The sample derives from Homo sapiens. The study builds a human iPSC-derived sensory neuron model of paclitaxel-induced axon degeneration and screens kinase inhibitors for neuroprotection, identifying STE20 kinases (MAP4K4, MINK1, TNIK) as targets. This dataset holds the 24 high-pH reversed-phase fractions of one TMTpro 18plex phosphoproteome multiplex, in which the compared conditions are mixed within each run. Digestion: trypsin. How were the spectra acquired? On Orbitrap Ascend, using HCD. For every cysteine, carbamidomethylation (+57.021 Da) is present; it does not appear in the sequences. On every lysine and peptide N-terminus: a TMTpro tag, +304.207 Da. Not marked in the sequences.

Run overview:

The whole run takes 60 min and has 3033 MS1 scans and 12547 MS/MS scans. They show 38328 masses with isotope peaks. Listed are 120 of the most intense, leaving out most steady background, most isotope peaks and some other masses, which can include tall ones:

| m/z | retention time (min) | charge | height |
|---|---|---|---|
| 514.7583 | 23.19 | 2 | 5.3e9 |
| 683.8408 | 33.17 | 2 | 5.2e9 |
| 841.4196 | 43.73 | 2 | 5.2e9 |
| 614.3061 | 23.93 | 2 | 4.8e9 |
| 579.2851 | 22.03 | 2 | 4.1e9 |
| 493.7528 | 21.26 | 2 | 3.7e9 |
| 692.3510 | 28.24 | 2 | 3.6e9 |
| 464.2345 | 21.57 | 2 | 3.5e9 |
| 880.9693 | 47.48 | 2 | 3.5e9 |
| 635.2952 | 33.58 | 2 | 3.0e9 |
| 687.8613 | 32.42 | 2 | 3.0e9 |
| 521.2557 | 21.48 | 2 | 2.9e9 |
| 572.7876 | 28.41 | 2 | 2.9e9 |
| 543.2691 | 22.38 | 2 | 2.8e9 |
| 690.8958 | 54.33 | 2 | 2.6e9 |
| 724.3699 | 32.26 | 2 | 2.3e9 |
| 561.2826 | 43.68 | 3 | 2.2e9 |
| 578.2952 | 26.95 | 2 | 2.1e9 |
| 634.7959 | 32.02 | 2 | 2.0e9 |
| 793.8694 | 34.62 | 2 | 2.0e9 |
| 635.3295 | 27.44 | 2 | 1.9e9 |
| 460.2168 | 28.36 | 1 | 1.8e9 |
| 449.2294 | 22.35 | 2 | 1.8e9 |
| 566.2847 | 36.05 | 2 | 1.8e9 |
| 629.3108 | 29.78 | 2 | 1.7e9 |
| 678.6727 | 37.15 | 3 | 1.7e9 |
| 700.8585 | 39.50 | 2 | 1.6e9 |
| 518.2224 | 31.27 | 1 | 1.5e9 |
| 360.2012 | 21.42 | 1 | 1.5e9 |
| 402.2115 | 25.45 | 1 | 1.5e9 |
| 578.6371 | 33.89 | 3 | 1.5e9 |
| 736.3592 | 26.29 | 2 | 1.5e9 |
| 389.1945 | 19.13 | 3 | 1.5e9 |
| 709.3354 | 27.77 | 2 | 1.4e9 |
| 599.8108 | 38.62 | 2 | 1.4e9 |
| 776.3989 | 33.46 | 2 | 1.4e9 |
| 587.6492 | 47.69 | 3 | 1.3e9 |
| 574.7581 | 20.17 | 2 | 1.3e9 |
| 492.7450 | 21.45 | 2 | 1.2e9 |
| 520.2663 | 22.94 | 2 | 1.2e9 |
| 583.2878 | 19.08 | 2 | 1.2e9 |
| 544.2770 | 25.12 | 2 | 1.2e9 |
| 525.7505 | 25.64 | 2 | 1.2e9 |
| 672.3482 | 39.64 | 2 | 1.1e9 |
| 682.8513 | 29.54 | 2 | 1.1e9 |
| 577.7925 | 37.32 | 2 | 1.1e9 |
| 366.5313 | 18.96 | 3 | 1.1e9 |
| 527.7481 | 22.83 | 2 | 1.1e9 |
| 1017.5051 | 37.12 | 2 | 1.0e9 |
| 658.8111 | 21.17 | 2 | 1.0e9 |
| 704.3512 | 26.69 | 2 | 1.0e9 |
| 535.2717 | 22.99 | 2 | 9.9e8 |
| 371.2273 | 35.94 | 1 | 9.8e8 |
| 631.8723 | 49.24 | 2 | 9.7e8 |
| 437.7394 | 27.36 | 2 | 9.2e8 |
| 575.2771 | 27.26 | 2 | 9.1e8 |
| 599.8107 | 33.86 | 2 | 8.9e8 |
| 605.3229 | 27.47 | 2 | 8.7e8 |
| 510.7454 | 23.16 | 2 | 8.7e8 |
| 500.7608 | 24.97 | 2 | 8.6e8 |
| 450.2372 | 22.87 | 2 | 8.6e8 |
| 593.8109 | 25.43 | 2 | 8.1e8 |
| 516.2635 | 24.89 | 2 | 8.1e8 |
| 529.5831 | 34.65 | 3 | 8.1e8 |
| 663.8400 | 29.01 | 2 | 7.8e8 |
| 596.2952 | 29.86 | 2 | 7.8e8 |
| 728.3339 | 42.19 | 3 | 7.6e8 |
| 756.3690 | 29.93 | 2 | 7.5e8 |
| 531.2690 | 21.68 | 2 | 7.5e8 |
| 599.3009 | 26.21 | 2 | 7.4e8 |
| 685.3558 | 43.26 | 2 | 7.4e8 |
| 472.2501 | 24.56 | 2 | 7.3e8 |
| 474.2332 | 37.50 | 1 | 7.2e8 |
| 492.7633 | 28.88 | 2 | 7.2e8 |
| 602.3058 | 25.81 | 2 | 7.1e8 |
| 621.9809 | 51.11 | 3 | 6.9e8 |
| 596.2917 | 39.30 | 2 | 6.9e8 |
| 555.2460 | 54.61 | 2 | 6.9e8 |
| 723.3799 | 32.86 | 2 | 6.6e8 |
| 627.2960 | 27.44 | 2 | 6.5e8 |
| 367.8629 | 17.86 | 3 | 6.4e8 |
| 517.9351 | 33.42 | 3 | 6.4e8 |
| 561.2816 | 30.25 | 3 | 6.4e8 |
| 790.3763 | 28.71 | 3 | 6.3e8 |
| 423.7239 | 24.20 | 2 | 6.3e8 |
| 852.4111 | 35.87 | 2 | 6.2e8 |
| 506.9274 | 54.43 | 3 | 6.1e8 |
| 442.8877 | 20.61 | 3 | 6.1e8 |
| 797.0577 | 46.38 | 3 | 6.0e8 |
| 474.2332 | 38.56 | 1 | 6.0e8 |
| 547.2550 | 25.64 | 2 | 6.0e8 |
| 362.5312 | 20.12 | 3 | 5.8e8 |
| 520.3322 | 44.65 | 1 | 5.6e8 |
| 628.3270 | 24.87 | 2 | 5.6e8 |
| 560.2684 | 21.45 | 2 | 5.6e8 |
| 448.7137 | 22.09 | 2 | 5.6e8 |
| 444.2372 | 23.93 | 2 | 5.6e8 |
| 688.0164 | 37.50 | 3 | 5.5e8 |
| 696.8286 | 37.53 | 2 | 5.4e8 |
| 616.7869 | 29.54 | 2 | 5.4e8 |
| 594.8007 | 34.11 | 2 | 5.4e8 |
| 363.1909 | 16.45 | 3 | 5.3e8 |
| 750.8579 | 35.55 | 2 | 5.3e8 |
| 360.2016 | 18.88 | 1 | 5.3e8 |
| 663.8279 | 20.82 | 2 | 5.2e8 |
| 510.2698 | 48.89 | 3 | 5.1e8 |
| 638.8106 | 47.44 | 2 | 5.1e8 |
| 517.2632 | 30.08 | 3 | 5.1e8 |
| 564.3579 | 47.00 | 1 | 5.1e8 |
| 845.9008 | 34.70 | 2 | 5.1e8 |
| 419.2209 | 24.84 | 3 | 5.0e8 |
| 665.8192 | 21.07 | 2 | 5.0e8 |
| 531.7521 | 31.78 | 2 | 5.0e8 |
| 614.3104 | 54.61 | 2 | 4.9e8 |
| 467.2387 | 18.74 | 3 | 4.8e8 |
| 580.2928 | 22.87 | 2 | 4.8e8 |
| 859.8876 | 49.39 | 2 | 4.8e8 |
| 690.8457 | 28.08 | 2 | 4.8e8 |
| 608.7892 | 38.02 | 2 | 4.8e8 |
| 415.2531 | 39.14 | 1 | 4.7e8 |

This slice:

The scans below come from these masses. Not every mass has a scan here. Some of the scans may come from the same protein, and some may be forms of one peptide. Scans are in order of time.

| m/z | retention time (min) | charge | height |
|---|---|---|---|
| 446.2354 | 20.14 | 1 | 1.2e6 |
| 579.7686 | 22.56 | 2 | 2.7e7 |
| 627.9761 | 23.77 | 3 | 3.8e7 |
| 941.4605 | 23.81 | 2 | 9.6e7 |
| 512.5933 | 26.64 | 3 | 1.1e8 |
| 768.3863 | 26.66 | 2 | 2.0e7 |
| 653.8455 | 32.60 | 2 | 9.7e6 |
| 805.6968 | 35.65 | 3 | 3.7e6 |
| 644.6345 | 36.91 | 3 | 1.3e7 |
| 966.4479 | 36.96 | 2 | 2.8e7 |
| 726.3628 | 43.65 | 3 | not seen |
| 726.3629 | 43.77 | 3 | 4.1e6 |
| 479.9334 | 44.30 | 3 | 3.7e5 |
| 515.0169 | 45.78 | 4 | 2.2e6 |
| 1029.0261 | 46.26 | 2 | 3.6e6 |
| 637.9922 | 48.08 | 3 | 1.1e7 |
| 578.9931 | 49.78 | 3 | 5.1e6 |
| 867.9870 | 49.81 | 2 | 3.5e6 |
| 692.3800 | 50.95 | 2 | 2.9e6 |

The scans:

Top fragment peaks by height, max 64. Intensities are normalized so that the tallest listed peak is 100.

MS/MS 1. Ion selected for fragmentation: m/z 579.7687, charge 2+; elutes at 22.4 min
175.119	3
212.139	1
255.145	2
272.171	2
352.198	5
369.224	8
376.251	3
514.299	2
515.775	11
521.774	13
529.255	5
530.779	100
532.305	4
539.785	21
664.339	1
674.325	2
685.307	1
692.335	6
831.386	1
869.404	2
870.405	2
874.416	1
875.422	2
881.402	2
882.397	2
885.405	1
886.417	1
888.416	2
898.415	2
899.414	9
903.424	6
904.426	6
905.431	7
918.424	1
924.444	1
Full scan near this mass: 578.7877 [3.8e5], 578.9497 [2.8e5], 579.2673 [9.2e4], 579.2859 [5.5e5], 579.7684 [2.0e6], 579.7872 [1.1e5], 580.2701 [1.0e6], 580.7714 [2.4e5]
Top hit: ASS[+79.9663]CPPR (prob. 0.60); or AS[+79.9663]SCPPR (prob. 0.35)
Too few site-determining ions to place the modification firmly.
From: SUMO-interacting motif-containing protein 1 (SIMC1, Q8NDZ2)
Matched peaks (top candidate): {"530.78": "prec-H3PO4²⁺", "369.22": "y3", "692.34": "b4-H3PO4", "352.20": "y3-NH3", "529.26": "y4", "532.31": "b3-H3PO4", "175.12": "y1", "376.25": "b1", "272.17": "y2", "255.15": "y2-NH3", "685.31": "y6-H3PO4"}

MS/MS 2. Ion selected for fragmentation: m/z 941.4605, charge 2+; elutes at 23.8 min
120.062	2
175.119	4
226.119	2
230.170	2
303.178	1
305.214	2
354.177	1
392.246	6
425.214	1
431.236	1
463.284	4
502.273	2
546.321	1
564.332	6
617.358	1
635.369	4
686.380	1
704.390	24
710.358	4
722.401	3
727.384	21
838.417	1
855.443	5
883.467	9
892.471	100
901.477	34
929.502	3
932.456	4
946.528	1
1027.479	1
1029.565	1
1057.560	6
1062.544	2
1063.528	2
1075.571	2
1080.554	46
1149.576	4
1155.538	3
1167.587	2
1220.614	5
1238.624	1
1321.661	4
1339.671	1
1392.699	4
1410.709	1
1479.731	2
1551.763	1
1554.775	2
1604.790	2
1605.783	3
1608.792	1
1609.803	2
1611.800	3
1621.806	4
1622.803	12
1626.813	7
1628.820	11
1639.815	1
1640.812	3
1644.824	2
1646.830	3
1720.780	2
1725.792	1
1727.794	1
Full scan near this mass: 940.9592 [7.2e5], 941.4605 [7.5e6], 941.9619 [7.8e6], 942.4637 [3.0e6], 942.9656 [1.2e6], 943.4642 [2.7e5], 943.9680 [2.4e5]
Top hit: SATAS[+79.9663]PQQPQAQQR (prob. 0.99)
From: Isoform 5 of Sorbin and SH3 domain-containing protein 1 (SORBS1, Q9BX66-5) (or a close relative)
Matched peaks: {"892.47": "prec-H3PO4²⁺", "1080.55": "y9", "704.39": "b5-H3PO4", "727.38": "y6", "1057.56": "b8-H3PO4", "392.25": "b1", "564.33": "b3", "855.44": "y7", "1220.61": "y11-H3PO4", "932.46": "prec-H2O²⁺", "1149.58": "y10-H3PO4", "175.12": "y1", "463.28": "b2", "1392.70": "y13-H3PO4", "1321.66": "y12-H3PO4", "635.37": "b4", "710.36": "y6-NH3", "1155.54": "b8", "929.50": "b7-H3PO4", "226.12": "int PQ", "502.27": "y4", "1063.53": "y9-NH3", "305.21": "tag ion", "431.24": "y3", "303.18": "y2", "425.21": "int QPQA", "354.18": "int PQQ", "546.32": "b3-H2O", "1027.48": "b7", "838.42": "y7-NH3", "617.36": "b4-H2O"}

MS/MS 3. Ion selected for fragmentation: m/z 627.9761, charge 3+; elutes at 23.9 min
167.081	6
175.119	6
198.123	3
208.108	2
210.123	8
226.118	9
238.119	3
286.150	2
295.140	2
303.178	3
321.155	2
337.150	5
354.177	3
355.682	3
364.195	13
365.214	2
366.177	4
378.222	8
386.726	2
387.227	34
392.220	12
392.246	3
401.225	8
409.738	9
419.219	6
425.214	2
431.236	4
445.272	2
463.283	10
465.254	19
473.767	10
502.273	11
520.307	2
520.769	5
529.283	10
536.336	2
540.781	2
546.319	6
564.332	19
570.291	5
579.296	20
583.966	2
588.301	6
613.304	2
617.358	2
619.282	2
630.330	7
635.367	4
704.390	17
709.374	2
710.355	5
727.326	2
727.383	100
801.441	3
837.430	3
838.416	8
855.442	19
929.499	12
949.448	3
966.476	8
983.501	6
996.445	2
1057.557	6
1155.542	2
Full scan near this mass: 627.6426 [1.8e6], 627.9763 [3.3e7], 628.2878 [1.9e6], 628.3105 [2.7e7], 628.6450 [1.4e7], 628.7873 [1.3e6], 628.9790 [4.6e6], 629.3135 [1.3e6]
The same neutral mass as scan 2, at another charge and at about the same time. Recurring here: that scan's b4, b8, y1, y2, y3, y4, y6 and y7.
Top hit: SATAS[+79.9663]PQQPQAQQR (prob. 0.99)
From: Isoform 5 of Sorbin and SH3 domain-containing protein 1 (SORBS1, Q9BX66-5) (or a close relative)
Matched peaks: {"727.38": "y6", "564.33": "b3", "855.44": "y7", "704.39": "b5-H3PO4", "364.20": "y6²⁺", "929.50": "b7-H3PO4", "502.27": "y4", "463.28": "b2", "226.12": "int PQ", "838.42": "y7-NH3", "966.48": "y8-NH3", "630.33": "y5", "1057.56": "b8-H3PO4", "175.12": "y1", "546.32": "b3-H2O", "983.50": "y8", "710.36": "y6-NH3", "431.24": "y3", "635.37": "b4", "355.68": "y6-NH3²⁺", "392.25": "b1", "303.18": "y2", "801.44": "b6-H3PO4", "354.18": "int PQQ", "198.12": "int PQ-CO", "445.27": "b2-H2O", "613.30": "y5-NH3", "1155.54": "b8", "540.78": "y9²⁺", "425.21": "int QPQA", "536.34": "a3", "286.15": "y2-NH3", "617.36": "b4-H2O"}

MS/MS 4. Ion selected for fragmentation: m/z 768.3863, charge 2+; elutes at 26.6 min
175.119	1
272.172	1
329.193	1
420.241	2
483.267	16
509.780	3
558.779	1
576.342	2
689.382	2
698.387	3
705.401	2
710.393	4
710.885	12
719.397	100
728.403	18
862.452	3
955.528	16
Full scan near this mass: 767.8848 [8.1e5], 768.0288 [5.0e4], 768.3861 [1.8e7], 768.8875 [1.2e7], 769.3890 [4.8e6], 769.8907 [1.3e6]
Top hit: DRPVGGS[+79.9663]PGGPR (prob. 0.99)
From: E3 ubiquitin-protein ligase ZNRF2 (ZNRF2, Q8NHG8)
Matched peaks: {"719.40": "prec-H3PO4²⁺", "483.27": "y5", "955.53": "b7-H3PO4", "509.78": "y11-H3PO4²⁺", "862.45": "y10-H3PO4", "576.34": "b2", "420.24": "b1", "272.17": "y2", "329.19": "y3", "175.12": "y1"}

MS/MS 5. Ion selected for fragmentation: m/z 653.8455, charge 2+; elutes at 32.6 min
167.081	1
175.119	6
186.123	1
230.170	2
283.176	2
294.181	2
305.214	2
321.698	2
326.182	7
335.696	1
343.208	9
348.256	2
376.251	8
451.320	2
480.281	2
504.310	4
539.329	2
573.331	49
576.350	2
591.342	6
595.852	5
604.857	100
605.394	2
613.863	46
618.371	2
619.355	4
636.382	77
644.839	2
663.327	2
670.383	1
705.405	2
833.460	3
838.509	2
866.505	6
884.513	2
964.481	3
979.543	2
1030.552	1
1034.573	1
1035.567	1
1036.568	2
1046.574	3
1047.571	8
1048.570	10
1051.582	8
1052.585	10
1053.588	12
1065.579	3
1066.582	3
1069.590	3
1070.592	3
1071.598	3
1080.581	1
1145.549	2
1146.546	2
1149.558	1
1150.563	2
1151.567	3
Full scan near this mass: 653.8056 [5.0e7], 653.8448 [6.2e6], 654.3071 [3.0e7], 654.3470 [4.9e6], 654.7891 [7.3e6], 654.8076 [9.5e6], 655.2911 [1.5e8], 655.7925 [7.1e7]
Top hit: AQS[+79.9663]PPVPAR (prob. 0.99)
From: Centrosome and spindle pole-associated protein 1 (CSPP1, Q1MSJ5)
Matched peaks: {"604.86": "prec-H3PO4²⁺", "636.38": "y6", "573.33": "b3-H3PO4", "343.21": "y3", "376.25": "b1", "326.18": "y3-NH3", "866.51": "b6-H3PO4", "175.12": "y1", "504.31": "b2", "619.36": "y6-NH3", "964.48": "b6", "833.46": "y8-H3PO4", "348.26": "a1", "305.21": "tag ion", "294.18": "int PPV", "539.33": "y5", "705.41": "y7-H3PO4", "644.84": "prec-H2O²⁺", "670.38": "b4-H3PO4"}

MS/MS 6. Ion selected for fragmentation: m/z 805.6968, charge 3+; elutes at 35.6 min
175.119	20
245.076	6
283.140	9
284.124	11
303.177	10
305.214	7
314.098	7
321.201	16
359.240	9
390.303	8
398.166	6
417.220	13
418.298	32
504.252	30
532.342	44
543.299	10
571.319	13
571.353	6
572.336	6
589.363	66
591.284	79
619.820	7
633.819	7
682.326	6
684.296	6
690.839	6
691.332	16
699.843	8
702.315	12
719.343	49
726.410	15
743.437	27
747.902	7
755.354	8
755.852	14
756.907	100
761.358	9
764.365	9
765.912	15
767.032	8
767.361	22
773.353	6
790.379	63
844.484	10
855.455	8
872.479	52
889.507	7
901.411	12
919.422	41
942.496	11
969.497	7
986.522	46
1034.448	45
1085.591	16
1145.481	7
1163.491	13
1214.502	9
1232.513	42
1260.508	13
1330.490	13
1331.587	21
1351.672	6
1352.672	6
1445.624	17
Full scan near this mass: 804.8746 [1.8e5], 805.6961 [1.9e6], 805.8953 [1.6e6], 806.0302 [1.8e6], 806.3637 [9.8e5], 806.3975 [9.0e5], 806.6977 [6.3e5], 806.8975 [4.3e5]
Top hit: LNGPGENVS[+79.9663]EDEAQSSNQR (prob. 0.99)
From: La-related protein 1B (LARP1B, Q659C4)
Matched peaks: {"591.28": "y5", "589.36": "b3", "790.38": "y7", "872.48": "b6", "719.34": "y6", "986.52": "b7", "1034.45": "y9", "532.34": "b2", "1232.51": "y11-H3PO4", "919.42": "y8", "418.30": "b1", "504.25": "y4", "743.44": "b5", "1331.59": "y12-H3PO4", "175.12": "y1", "1445.62": "y13-H3PO4", "1085.59": "b8", "726.41": "b5-NH3", "1163.49": "y10", "417.22": "y3", "1330.49": "y11", "901.41": "y8-H2O", "702.32": "y6-NH3", "284.12": "int PGE", "303.18": "y2", "844.48": "a6", "390.30": "a1", "855.46": "b6-NH3", "969.50": "b7-NH3", "1145.48": "y10-H2O", "305.21": "tag ion", "572.34": "b3-NH3", "773.35": "y7-NH3", "398.17": "int PGEN", "571.35": "b3-H2O", "245.08": "int ED"}

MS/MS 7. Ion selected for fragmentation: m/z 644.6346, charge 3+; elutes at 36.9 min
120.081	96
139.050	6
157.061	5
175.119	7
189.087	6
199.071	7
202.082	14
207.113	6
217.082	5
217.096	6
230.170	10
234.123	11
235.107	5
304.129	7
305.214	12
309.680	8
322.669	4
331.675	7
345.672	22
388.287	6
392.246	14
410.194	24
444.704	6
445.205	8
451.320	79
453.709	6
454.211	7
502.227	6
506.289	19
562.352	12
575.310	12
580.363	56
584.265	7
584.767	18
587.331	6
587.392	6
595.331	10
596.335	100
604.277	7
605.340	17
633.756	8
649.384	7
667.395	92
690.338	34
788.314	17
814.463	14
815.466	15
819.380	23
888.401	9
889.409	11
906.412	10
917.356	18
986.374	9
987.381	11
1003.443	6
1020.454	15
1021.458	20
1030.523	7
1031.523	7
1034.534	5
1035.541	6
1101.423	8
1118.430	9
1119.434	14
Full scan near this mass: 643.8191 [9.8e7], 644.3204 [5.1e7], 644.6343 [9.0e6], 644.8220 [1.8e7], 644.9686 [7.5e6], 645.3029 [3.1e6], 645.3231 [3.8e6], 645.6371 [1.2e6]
Top hit: SNS[+79.9663]DESNFSEK (prob. 0.99)
From: B-cell lymphoma/leukemia 10 (BCL10, O95999)
Matched peaks: {"120.08": "imm F", "667.40": "y3", "451.32": "y1", "580.36": "y2", "690.34": "b4-H3PO4", "819.38": "b5-H3PO4", "506.29": "b2", "917.36": "b5", "788.31": "b4", "1020.45": "b7-H3PO4", "202.08": "int SN", "392.25": "b1", "814.46": "y4", "305.21": "tag ion", "575.31": "b3-H3PO4", "562.35": "y2-H2O", "987.38": "b6-H2O isotope", "906.41": "b6-H3PO4", "1118.43": "b7", "986.37": "b6-H2O", "649.38": "y3-H2O", "199.07": "int ES-H2O", "207.11": "int FS-CO", "189.09": "int ES-CO", "217.10": "int FS-H2O", "217.08": "int ES", "235.11": "int FS"}

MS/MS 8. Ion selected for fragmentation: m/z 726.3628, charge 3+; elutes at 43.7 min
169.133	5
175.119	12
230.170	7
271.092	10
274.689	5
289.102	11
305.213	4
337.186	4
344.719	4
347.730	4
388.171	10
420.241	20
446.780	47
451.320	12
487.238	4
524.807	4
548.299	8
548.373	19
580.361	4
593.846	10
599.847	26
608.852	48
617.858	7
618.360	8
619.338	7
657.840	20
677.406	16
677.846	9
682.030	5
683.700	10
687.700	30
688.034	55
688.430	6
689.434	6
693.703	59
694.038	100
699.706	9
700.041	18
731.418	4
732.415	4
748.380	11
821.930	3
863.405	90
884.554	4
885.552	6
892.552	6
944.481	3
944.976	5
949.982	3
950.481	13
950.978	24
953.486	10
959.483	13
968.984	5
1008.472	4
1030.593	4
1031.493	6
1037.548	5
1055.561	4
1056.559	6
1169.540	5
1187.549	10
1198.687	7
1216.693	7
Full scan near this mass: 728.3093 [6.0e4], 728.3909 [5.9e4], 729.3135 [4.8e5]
Top hit: DQAEDPASS[+79.9663]PTSKR (prob. 0.85); or DQAEDPAS[+79.9663]SPTSKR (prob. 0.15)
Too few site-determining ions to place the modification firmly.
From: Transmembrane protein 132E (TMEM132E, Q6IEE7)
Matched peaks (top candidate): {"694.04": "prec-H3PO4³⁺ isotope", "863.41": "b5", "693.70": "prec-H3PO4³⁺", "608.85": "y9-H3PO4²⁺", "446.78": "y5²⁺", "420.24": "b1", "657.84": "y9²⁺", "175.12": "y1", "748.38": "b4", "1187.55": "b9-H3PO4", "548.30": "b2", "619.34": "b3", "1216.69": "y9-H3PO4", "1031.49": "b7", "892.55": "y5", "305.21": "tag ion", "347.73": "y3²⁺", "524.81": "y7-H3PO4²⁺"}

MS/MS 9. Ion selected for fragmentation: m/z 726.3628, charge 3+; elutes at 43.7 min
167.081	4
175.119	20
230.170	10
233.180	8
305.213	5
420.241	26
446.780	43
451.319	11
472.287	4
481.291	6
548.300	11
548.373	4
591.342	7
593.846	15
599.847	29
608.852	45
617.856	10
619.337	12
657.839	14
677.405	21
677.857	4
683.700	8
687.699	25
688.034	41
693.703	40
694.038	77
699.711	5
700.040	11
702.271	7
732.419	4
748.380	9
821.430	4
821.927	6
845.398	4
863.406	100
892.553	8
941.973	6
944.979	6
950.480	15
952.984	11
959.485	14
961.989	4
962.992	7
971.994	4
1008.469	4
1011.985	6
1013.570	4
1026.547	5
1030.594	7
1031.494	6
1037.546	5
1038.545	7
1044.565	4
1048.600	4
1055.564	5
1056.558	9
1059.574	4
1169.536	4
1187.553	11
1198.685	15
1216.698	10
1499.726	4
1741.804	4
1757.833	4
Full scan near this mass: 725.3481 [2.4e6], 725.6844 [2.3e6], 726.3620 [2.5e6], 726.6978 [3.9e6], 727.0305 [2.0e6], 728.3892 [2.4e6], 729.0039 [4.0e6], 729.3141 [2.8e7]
Same precursor as scan 8 and at about the same time. The peaks in common include that scan's b3, b4, b5, b7, y1, y5, y5²⁺ and y9²⁺.
Top hit: DQAEDPASS[+79.9663]PTSKR (prob. 0.98)
From: Transmembrane protein 132E (TMEM132E, Q6IEE7)
Matched peaks: {"863.41": "b5", "694.04": "prec-H3PO4³⁺ isotope", "608.85": "y9-H3PO4²⁺", "446.78": "y5²⁺", "693.70": "prec-H3PO4³⁺", "420.24": "b1", "175.12": "y1", "657.84": "y9²⁺", "619.34": "b3", "1187.55": "b9-H3PO4", "548.30": "b2", "1216.70": "y9-H3PO4", "748.38": "b4", "892.55": "y5", "591.34": "a3", "1031.49": "b7", "481.29": "y6-H3PO4²⁺", "305.21": "tag ion", "1048.60": "y7-H3PO4", "845.40": "b5-H2O", "1757.83": "y13"}

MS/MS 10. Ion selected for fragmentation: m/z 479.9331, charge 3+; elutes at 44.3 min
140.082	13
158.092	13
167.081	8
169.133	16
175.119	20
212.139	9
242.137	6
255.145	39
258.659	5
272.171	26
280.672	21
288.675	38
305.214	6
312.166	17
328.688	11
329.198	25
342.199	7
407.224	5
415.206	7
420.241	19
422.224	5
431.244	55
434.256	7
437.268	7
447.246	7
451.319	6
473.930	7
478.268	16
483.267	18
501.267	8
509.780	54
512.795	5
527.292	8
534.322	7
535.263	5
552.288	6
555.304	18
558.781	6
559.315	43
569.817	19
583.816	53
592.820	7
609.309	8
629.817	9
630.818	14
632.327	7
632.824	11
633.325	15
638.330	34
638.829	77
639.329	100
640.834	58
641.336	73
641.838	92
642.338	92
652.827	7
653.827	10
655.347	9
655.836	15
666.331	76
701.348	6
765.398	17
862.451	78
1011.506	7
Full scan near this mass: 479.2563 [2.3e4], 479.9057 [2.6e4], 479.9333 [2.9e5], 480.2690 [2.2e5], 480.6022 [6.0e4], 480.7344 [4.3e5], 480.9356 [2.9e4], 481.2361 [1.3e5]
Relative to scan 4, this peptide measures about 97.98 Da lighter. Shared peaks include that scan's b1, y1, y2 and y5.
Top hit: DRPVGGS[-18.0106]PGGPR (prob. 0.90)
From: E3 ubiquitin-protein ligase ZNRF2 (ZNRF2, Q8NHG8)
Matched peaks: {"862.45": "y10", "666.33": "y8", "509.78": "y11²⁺", "583.82": "b10²⁺", "559.32": "b2-NH3", "255.15": "y2-NH3", "288.68": "b2²⁺", "272.17": "y2", "175.12": "y1", "420.24": "b1", "483.27": "y5", "555.30": "b9²⁺", "312.17": "y3-NH3", "765.40": "y9", "478.27": "b7²⁺", "158.09": "y1-NH3", "328.69": "b3-NH3²⁺", "609.31": "y7", "167.08": "int S[-18.0106]P", "501.27": "y11-NH3²⁺", "473.93": "prec-H2O³⁺", "305.21": "tag ion", "242.14": "y5²⁺", "552.29": "y6", "535.26": "y6-NH3"}

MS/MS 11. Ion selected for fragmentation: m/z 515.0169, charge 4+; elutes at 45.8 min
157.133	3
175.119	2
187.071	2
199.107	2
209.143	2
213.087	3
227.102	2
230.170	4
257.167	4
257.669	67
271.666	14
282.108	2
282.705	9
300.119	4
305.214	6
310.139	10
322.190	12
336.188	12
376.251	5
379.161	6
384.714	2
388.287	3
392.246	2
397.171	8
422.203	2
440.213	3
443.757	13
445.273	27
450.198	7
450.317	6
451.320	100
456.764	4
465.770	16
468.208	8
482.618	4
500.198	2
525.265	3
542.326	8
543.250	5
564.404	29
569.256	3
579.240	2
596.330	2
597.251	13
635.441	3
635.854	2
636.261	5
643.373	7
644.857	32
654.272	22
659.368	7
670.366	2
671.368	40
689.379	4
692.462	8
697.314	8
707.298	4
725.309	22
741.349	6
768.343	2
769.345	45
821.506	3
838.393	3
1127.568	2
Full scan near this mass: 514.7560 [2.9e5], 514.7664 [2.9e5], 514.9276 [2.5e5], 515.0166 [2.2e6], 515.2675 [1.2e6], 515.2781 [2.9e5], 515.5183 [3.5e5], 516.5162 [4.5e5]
Top hit: AS[+79.9663]PEPPDSAEGALK (prob. 0.99)
From: Probable E3 ubiquitin-protein ligase IRF2BPL (IRF2BPL, Q9H1B7)
Matched peaks: {"451.32": "y1", "769.35": "b4", "671.37": "b4-H3PO4", "644.86": "y10²⁺", "564.40": "y2", "445.27": "b2-H3PO4", "597.25": "int PPDSAE", "310.14": "int PPD", "282.71": "y2²⁺", "692.46": "y4", "542.33": "b3-H3PO4", "468.21": "int PPDSA", "397.17": "int PPDS", "741.35": "a4", "305.21": "tag ion", "376.25": "b1", "543.25": "b2", "300.12": "int PDS", "213.09": "int PD", "635.44": "y3", "821.51": "y5", "187.07": "int EG", "282.11": "int PDS-H2O", "199.11": "int PE-CO", "227.10": "int PE", "500.20": "int PDSAE", "635.85": "y10-H2O²⁺", "596.33": "y9²⁺"}

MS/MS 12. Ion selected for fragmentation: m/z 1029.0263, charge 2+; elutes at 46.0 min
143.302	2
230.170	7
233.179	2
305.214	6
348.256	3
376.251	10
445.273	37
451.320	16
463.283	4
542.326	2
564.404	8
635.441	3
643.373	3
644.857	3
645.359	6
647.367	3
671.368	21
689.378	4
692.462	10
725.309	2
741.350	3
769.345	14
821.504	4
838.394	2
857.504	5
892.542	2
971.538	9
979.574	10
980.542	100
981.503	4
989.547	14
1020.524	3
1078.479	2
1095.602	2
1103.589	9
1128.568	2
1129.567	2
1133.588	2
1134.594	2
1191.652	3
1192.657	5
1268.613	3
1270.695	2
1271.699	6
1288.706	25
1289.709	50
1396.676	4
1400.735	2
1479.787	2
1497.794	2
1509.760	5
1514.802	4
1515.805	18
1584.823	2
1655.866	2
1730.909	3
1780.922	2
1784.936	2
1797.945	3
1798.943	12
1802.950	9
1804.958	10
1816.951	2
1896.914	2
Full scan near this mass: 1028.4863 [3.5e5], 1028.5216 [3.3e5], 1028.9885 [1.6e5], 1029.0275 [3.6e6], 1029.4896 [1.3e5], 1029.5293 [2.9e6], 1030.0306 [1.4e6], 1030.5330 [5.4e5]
Same neutral mass as scan 11, at another charge and at about the same time. The peaks in common include that scan's b1, b4, y1, y2, y3, y4, y5 and y10²⁺.
Top hit: AS[+79.9663]PEPPDSAEGALK (prob. 0.99)
From: Probable E3 ubiquitin-protein ligase IRF2BPL (IRF2BPL, Q9H1B7)
Matched peaks: {"445.27": "b2-H3PO4", "1288.71": "y10", "671.37": "b4-H3PO4", "451.32": "y1", "769.35": "b4", "979.57": "y7", "376.25": "b1", "692.46": "y4", "564.40": "y2", "305.21": "tag ion", "821.50": "y5", "1514.80": "y12", "644.86": "y10²⁺", "635.44": "y3", "1191.65": "y9", "741.35": "a4", "348.26": "a1", "542.33": "b3-H3PO4", "892.54": "y6", "1270.70": "y10-H2O", "1078.48": "b7"}

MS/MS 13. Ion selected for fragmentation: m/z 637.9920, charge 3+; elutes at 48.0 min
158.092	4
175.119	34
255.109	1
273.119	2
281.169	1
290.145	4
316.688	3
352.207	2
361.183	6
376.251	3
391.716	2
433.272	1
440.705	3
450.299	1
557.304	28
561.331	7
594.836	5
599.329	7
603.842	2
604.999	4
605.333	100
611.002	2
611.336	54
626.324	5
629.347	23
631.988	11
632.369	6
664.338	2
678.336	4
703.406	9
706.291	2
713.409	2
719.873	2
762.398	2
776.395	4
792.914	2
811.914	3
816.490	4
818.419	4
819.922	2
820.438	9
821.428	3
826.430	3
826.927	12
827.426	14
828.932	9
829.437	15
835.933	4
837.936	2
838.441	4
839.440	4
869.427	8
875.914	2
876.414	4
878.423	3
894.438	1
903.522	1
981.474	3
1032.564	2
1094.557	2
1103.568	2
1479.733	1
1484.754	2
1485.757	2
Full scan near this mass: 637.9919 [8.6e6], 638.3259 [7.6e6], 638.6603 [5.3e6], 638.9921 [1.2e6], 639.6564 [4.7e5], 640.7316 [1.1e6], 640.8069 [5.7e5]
Top hit: AGQAALSERS[+79.9663]PVADR (prob. 0.99)
From: E3 ubiquitin-protein ligase TTC3 (TTC3, P53804)
Matched peaks: {"605.33": "prec-H3PO4³⁺", "175.12": "y1", "557.30": "y5", "629.35": "b10-H3PO4²⁺", "631.99": "prec-H2O³⁺", "820.44": "b14-H3PO4²⁺", "703.41": "b5", "869.43": "b14²⁺", "561.33": "b3", "632.37": "b4", "361.18": "y3", "594.84": "b9²⁺", "626.32": "y6-H3PO4", "678.34": "b10²⁺", "290.15": "y2", "158.09": "y1-NH3", "816.49": "b6", "776.40": "b12²⁺", "811.91": "b13²⁺", "376.25": "b1", "440.71": "y7²⁺", "1032.56": "b8", "719.87": "y14-H3PO4²⁺", "273.12": "y2-NH3", "391.72": "y7-H3PO4²⁺", "706.29": "y6-H2O", "903.52": "b7", "433.27": "b2"}

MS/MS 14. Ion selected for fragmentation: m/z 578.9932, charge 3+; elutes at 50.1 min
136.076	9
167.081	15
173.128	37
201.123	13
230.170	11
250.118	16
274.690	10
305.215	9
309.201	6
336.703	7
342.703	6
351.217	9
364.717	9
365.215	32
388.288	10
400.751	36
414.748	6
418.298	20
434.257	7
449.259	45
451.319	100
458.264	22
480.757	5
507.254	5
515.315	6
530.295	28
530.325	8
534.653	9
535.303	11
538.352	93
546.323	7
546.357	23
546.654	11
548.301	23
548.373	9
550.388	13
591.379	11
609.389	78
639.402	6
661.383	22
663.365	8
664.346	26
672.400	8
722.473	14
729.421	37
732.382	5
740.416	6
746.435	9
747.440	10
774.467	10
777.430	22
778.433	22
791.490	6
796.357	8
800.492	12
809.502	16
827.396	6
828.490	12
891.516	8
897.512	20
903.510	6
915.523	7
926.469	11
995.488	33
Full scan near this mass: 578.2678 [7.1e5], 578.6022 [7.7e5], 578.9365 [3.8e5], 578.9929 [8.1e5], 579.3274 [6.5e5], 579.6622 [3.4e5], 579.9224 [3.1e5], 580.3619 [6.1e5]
Top hit: LQGS[+79.9663]GVSLASK (prob. 0.99)
From: Neuroblast differentiation-associated protein AHNAK (AHNAK, Q09666)
Matched peaks: {"451.32": "y1", "538.35": "y2", "609.39": "y3", "173.13": "int SL-CO", "729.42": "b5-H3PO4", "995.49": "b7-H2O", "546.36": "b2", "418.30": "b1", "809.50": "y5", "722.47": "y4", "201.12": "int SL", "828.49": "b6-H3PO4", "926.47": "b6", "591.38": "y3-H2O", "305.22": "tag ion", "672.40": "b4-H3PO4", "546.32": "y9-H3PO4²⁺", "915.52": "b7-H3PO4", "827.40": "b5", "791.49": "y5-H2O"}

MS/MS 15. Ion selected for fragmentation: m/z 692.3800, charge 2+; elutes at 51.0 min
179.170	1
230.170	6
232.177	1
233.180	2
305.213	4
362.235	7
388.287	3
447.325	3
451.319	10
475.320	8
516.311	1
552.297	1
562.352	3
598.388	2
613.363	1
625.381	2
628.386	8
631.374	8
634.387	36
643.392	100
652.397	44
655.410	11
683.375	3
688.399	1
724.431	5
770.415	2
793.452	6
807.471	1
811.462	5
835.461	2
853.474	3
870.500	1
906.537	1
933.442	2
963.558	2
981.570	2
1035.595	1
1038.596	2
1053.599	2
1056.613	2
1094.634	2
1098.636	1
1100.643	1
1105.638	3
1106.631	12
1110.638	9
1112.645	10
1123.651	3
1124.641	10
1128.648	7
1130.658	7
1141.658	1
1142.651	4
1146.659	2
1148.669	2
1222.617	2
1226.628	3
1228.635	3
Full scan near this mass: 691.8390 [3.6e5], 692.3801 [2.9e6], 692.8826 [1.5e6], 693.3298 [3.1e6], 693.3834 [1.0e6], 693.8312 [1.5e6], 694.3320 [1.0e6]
Top hit: GLSS[+79.9663]GFK (prob. 0.99)
From: Probable E3 ubiquitin-protein ligase IRF2BPL (IRF2BPL, Q9H1B7)
Matched peaks: {"643.39": "prec-H3PO4²⁺", "655.41": "y3", "451.32": "y1", "475.32": "b2", "631.37": "b4-H3PO4", "362.24": "b1", "724.43": "y4-H3PO4", "811.46": "y5-H3PO4", "305.21": "tag ion", "447.33": "a2", "683.38": "prec-H2O²⁺", "562.35": "b3", "598.39": "y2", "835.46": "b6-H3PO4", "933.44": "b6", "688.40": "b5-H3PO4"}

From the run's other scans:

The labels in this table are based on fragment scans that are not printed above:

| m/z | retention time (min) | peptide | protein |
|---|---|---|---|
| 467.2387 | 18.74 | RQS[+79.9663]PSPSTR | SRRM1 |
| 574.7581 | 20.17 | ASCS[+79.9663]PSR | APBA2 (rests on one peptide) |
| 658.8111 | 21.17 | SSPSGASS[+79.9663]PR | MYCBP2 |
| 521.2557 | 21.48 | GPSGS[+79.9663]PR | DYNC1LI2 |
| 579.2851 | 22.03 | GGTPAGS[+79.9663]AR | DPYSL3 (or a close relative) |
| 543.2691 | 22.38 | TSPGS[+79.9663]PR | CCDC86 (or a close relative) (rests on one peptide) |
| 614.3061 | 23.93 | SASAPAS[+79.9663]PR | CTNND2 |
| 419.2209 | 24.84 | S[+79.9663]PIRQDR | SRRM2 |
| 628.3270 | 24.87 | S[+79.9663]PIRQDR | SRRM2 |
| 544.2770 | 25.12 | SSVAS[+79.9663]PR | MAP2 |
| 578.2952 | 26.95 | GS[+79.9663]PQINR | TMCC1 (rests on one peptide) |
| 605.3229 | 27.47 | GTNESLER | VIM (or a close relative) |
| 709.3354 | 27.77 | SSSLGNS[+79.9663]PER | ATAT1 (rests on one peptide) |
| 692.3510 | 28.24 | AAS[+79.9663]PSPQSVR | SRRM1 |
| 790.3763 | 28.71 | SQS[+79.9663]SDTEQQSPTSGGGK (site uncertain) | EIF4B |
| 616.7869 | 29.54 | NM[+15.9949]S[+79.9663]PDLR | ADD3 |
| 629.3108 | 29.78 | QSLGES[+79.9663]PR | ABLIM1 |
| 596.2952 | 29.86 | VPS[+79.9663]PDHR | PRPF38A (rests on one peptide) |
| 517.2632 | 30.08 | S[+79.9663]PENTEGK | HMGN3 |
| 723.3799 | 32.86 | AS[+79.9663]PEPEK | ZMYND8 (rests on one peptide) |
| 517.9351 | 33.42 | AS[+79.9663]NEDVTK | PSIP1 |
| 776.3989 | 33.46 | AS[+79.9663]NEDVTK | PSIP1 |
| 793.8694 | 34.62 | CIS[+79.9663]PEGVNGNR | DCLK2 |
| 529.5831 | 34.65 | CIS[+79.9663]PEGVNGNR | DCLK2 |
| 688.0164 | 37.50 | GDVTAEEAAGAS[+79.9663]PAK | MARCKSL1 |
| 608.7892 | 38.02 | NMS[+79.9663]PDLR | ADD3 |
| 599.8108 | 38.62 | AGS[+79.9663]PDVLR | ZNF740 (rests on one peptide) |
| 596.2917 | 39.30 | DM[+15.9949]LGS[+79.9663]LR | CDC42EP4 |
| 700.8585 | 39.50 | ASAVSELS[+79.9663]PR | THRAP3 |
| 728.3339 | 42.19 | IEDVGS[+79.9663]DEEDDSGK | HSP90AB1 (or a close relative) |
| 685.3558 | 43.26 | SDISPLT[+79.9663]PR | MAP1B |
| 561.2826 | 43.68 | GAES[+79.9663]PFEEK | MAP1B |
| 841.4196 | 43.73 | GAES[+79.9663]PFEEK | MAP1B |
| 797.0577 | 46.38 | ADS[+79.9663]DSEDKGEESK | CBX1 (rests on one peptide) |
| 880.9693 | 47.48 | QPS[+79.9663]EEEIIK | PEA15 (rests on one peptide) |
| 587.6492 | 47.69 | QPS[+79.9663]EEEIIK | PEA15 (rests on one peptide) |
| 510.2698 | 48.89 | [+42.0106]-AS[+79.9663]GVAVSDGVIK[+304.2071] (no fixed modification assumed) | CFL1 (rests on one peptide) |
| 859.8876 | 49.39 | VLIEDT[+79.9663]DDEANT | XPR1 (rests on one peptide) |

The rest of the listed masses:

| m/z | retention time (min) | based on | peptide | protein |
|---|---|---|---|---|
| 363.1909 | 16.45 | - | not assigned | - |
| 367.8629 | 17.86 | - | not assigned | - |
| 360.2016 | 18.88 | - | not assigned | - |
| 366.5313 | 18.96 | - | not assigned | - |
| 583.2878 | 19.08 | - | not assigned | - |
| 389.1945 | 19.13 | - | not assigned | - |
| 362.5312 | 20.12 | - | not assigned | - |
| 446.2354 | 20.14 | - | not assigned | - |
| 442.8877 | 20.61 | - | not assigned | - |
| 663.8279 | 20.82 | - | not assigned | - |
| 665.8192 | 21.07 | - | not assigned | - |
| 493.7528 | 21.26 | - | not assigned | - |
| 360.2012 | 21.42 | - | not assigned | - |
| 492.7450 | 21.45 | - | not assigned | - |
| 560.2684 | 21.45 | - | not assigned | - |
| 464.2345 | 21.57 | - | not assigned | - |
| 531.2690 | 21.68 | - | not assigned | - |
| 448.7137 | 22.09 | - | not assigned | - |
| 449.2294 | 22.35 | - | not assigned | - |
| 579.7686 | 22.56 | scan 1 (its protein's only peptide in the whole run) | ASS[+79.9663]CPPR (site uncertain) | SIMC1 (rests on one peptide) |
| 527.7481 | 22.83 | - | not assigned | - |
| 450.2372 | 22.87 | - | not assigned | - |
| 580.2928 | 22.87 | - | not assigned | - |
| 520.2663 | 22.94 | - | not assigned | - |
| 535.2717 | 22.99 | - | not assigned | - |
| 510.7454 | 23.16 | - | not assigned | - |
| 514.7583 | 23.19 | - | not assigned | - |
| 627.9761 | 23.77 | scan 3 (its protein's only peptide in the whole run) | SATAS[+79.9663]PQQPQAQQR | SORBS1 (or a close relative) (rests on one peptide) |
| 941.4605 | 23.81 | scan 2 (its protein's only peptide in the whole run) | SATAS[+79.9663]PQQPQAQQR | SORBS1 (or a close relative) (rests on one peptide) |
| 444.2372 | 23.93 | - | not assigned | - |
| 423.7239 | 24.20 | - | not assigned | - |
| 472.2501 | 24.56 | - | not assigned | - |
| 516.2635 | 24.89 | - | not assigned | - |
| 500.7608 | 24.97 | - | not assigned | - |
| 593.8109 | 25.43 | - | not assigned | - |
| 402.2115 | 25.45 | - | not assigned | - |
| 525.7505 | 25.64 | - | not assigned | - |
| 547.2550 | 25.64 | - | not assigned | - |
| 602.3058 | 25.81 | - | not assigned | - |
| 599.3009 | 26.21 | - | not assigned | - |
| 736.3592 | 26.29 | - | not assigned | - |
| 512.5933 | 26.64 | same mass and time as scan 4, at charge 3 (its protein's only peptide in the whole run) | DRPVGGS[+79.9663]PGGPR | ZNRF2 (rests on one peptide) |
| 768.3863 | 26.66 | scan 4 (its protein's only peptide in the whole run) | DRPVGGS[+79.9663]PGGPR | ZNRF2 (rests on one peptide) |
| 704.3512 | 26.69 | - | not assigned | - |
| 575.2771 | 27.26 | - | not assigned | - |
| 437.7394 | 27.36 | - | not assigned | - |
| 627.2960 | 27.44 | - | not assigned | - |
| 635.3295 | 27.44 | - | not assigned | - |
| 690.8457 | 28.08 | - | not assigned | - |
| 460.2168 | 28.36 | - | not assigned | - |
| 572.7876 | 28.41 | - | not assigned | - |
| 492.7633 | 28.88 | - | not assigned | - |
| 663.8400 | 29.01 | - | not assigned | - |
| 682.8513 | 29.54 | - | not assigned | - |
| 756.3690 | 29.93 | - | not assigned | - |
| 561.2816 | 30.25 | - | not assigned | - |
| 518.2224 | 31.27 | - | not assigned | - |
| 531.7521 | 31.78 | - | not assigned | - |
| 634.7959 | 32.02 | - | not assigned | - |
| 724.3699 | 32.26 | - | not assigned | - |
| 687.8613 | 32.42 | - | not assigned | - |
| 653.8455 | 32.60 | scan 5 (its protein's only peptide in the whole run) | AQS[+79.9663]PPVPAR | CSPP1 (rests on one peptide) |
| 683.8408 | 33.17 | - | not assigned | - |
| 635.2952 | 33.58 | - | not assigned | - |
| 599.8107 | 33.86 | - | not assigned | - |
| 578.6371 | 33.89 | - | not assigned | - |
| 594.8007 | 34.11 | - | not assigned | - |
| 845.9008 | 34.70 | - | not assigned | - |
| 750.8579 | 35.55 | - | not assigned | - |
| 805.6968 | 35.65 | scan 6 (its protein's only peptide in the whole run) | LNGPGENVS[+79.9663]EDEAQSSNQR | LARP1B (rests on one peptide) |
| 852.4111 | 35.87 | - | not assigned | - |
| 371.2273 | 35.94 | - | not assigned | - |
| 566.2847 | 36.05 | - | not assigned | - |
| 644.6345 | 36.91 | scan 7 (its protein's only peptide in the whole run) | SNS[+79.9663]DESNFSEK | BCL10 (rests on one peptide) |
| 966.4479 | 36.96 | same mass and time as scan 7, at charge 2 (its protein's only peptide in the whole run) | SNS[+79.9663]DESNFSEK | BCL10 (rests on one peptide) |
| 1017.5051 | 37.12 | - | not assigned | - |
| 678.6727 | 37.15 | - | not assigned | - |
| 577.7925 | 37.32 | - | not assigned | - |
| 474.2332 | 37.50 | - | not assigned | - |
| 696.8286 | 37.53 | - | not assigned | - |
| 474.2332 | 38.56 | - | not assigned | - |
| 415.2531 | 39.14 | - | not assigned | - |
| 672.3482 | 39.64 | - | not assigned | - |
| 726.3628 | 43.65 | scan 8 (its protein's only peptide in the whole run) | DQAEDPASS[+79.9663]PTSKR (site uncertain) | TMEM132E (rests on one peptide) |
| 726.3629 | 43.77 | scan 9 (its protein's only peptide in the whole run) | DQAEDPASS[+79.9663]PTSKR | TMEM132E (rests on one peptide) |
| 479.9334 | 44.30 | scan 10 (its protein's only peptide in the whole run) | DRPVGGS[-18.0106]PGGPR | ZNRF2 (rests on one peptide) |
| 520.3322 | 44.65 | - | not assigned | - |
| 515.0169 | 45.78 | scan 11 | AS[+79.9663]PEPPDSAEGALK | IRF2BPL |
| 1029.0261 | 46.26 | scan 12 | AS[+79.9663]PEPPDSAEGALK | IRF2BPL |
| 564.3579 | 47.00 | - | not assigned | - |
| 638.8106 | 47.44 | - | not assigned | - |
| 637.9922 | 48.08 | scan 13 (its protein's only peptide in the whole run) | AGQAALSERS[+79.9663]PVADR | TTC3 (rests on one peptide) |
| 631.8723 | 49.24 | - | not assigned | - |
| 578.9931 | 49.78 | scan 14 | LQGS[+79.9663]GVSLASK | AHNAK |
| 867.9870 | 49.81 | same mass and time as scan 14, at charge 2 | LQGS[+79.9663]GVSLASK | AHNAK |
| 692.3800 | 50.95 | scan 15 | GLSS[+79.9663]GFK | IRF2BPL |
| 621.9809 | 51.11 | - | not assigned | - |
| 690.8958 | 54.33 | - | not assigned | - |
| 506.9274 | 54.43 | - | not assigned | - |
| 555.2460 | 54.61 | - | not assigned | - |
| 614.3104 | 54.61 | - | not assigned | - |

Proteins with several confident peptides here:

- Scans 11, 12 and 15: 2 peptides of Probable E3 ubiquitin-protein ligase IRF2BPL (IRF2BPL, Q9H1B7). These scans cover residues 452-458 and 546-559 of its 796 residues.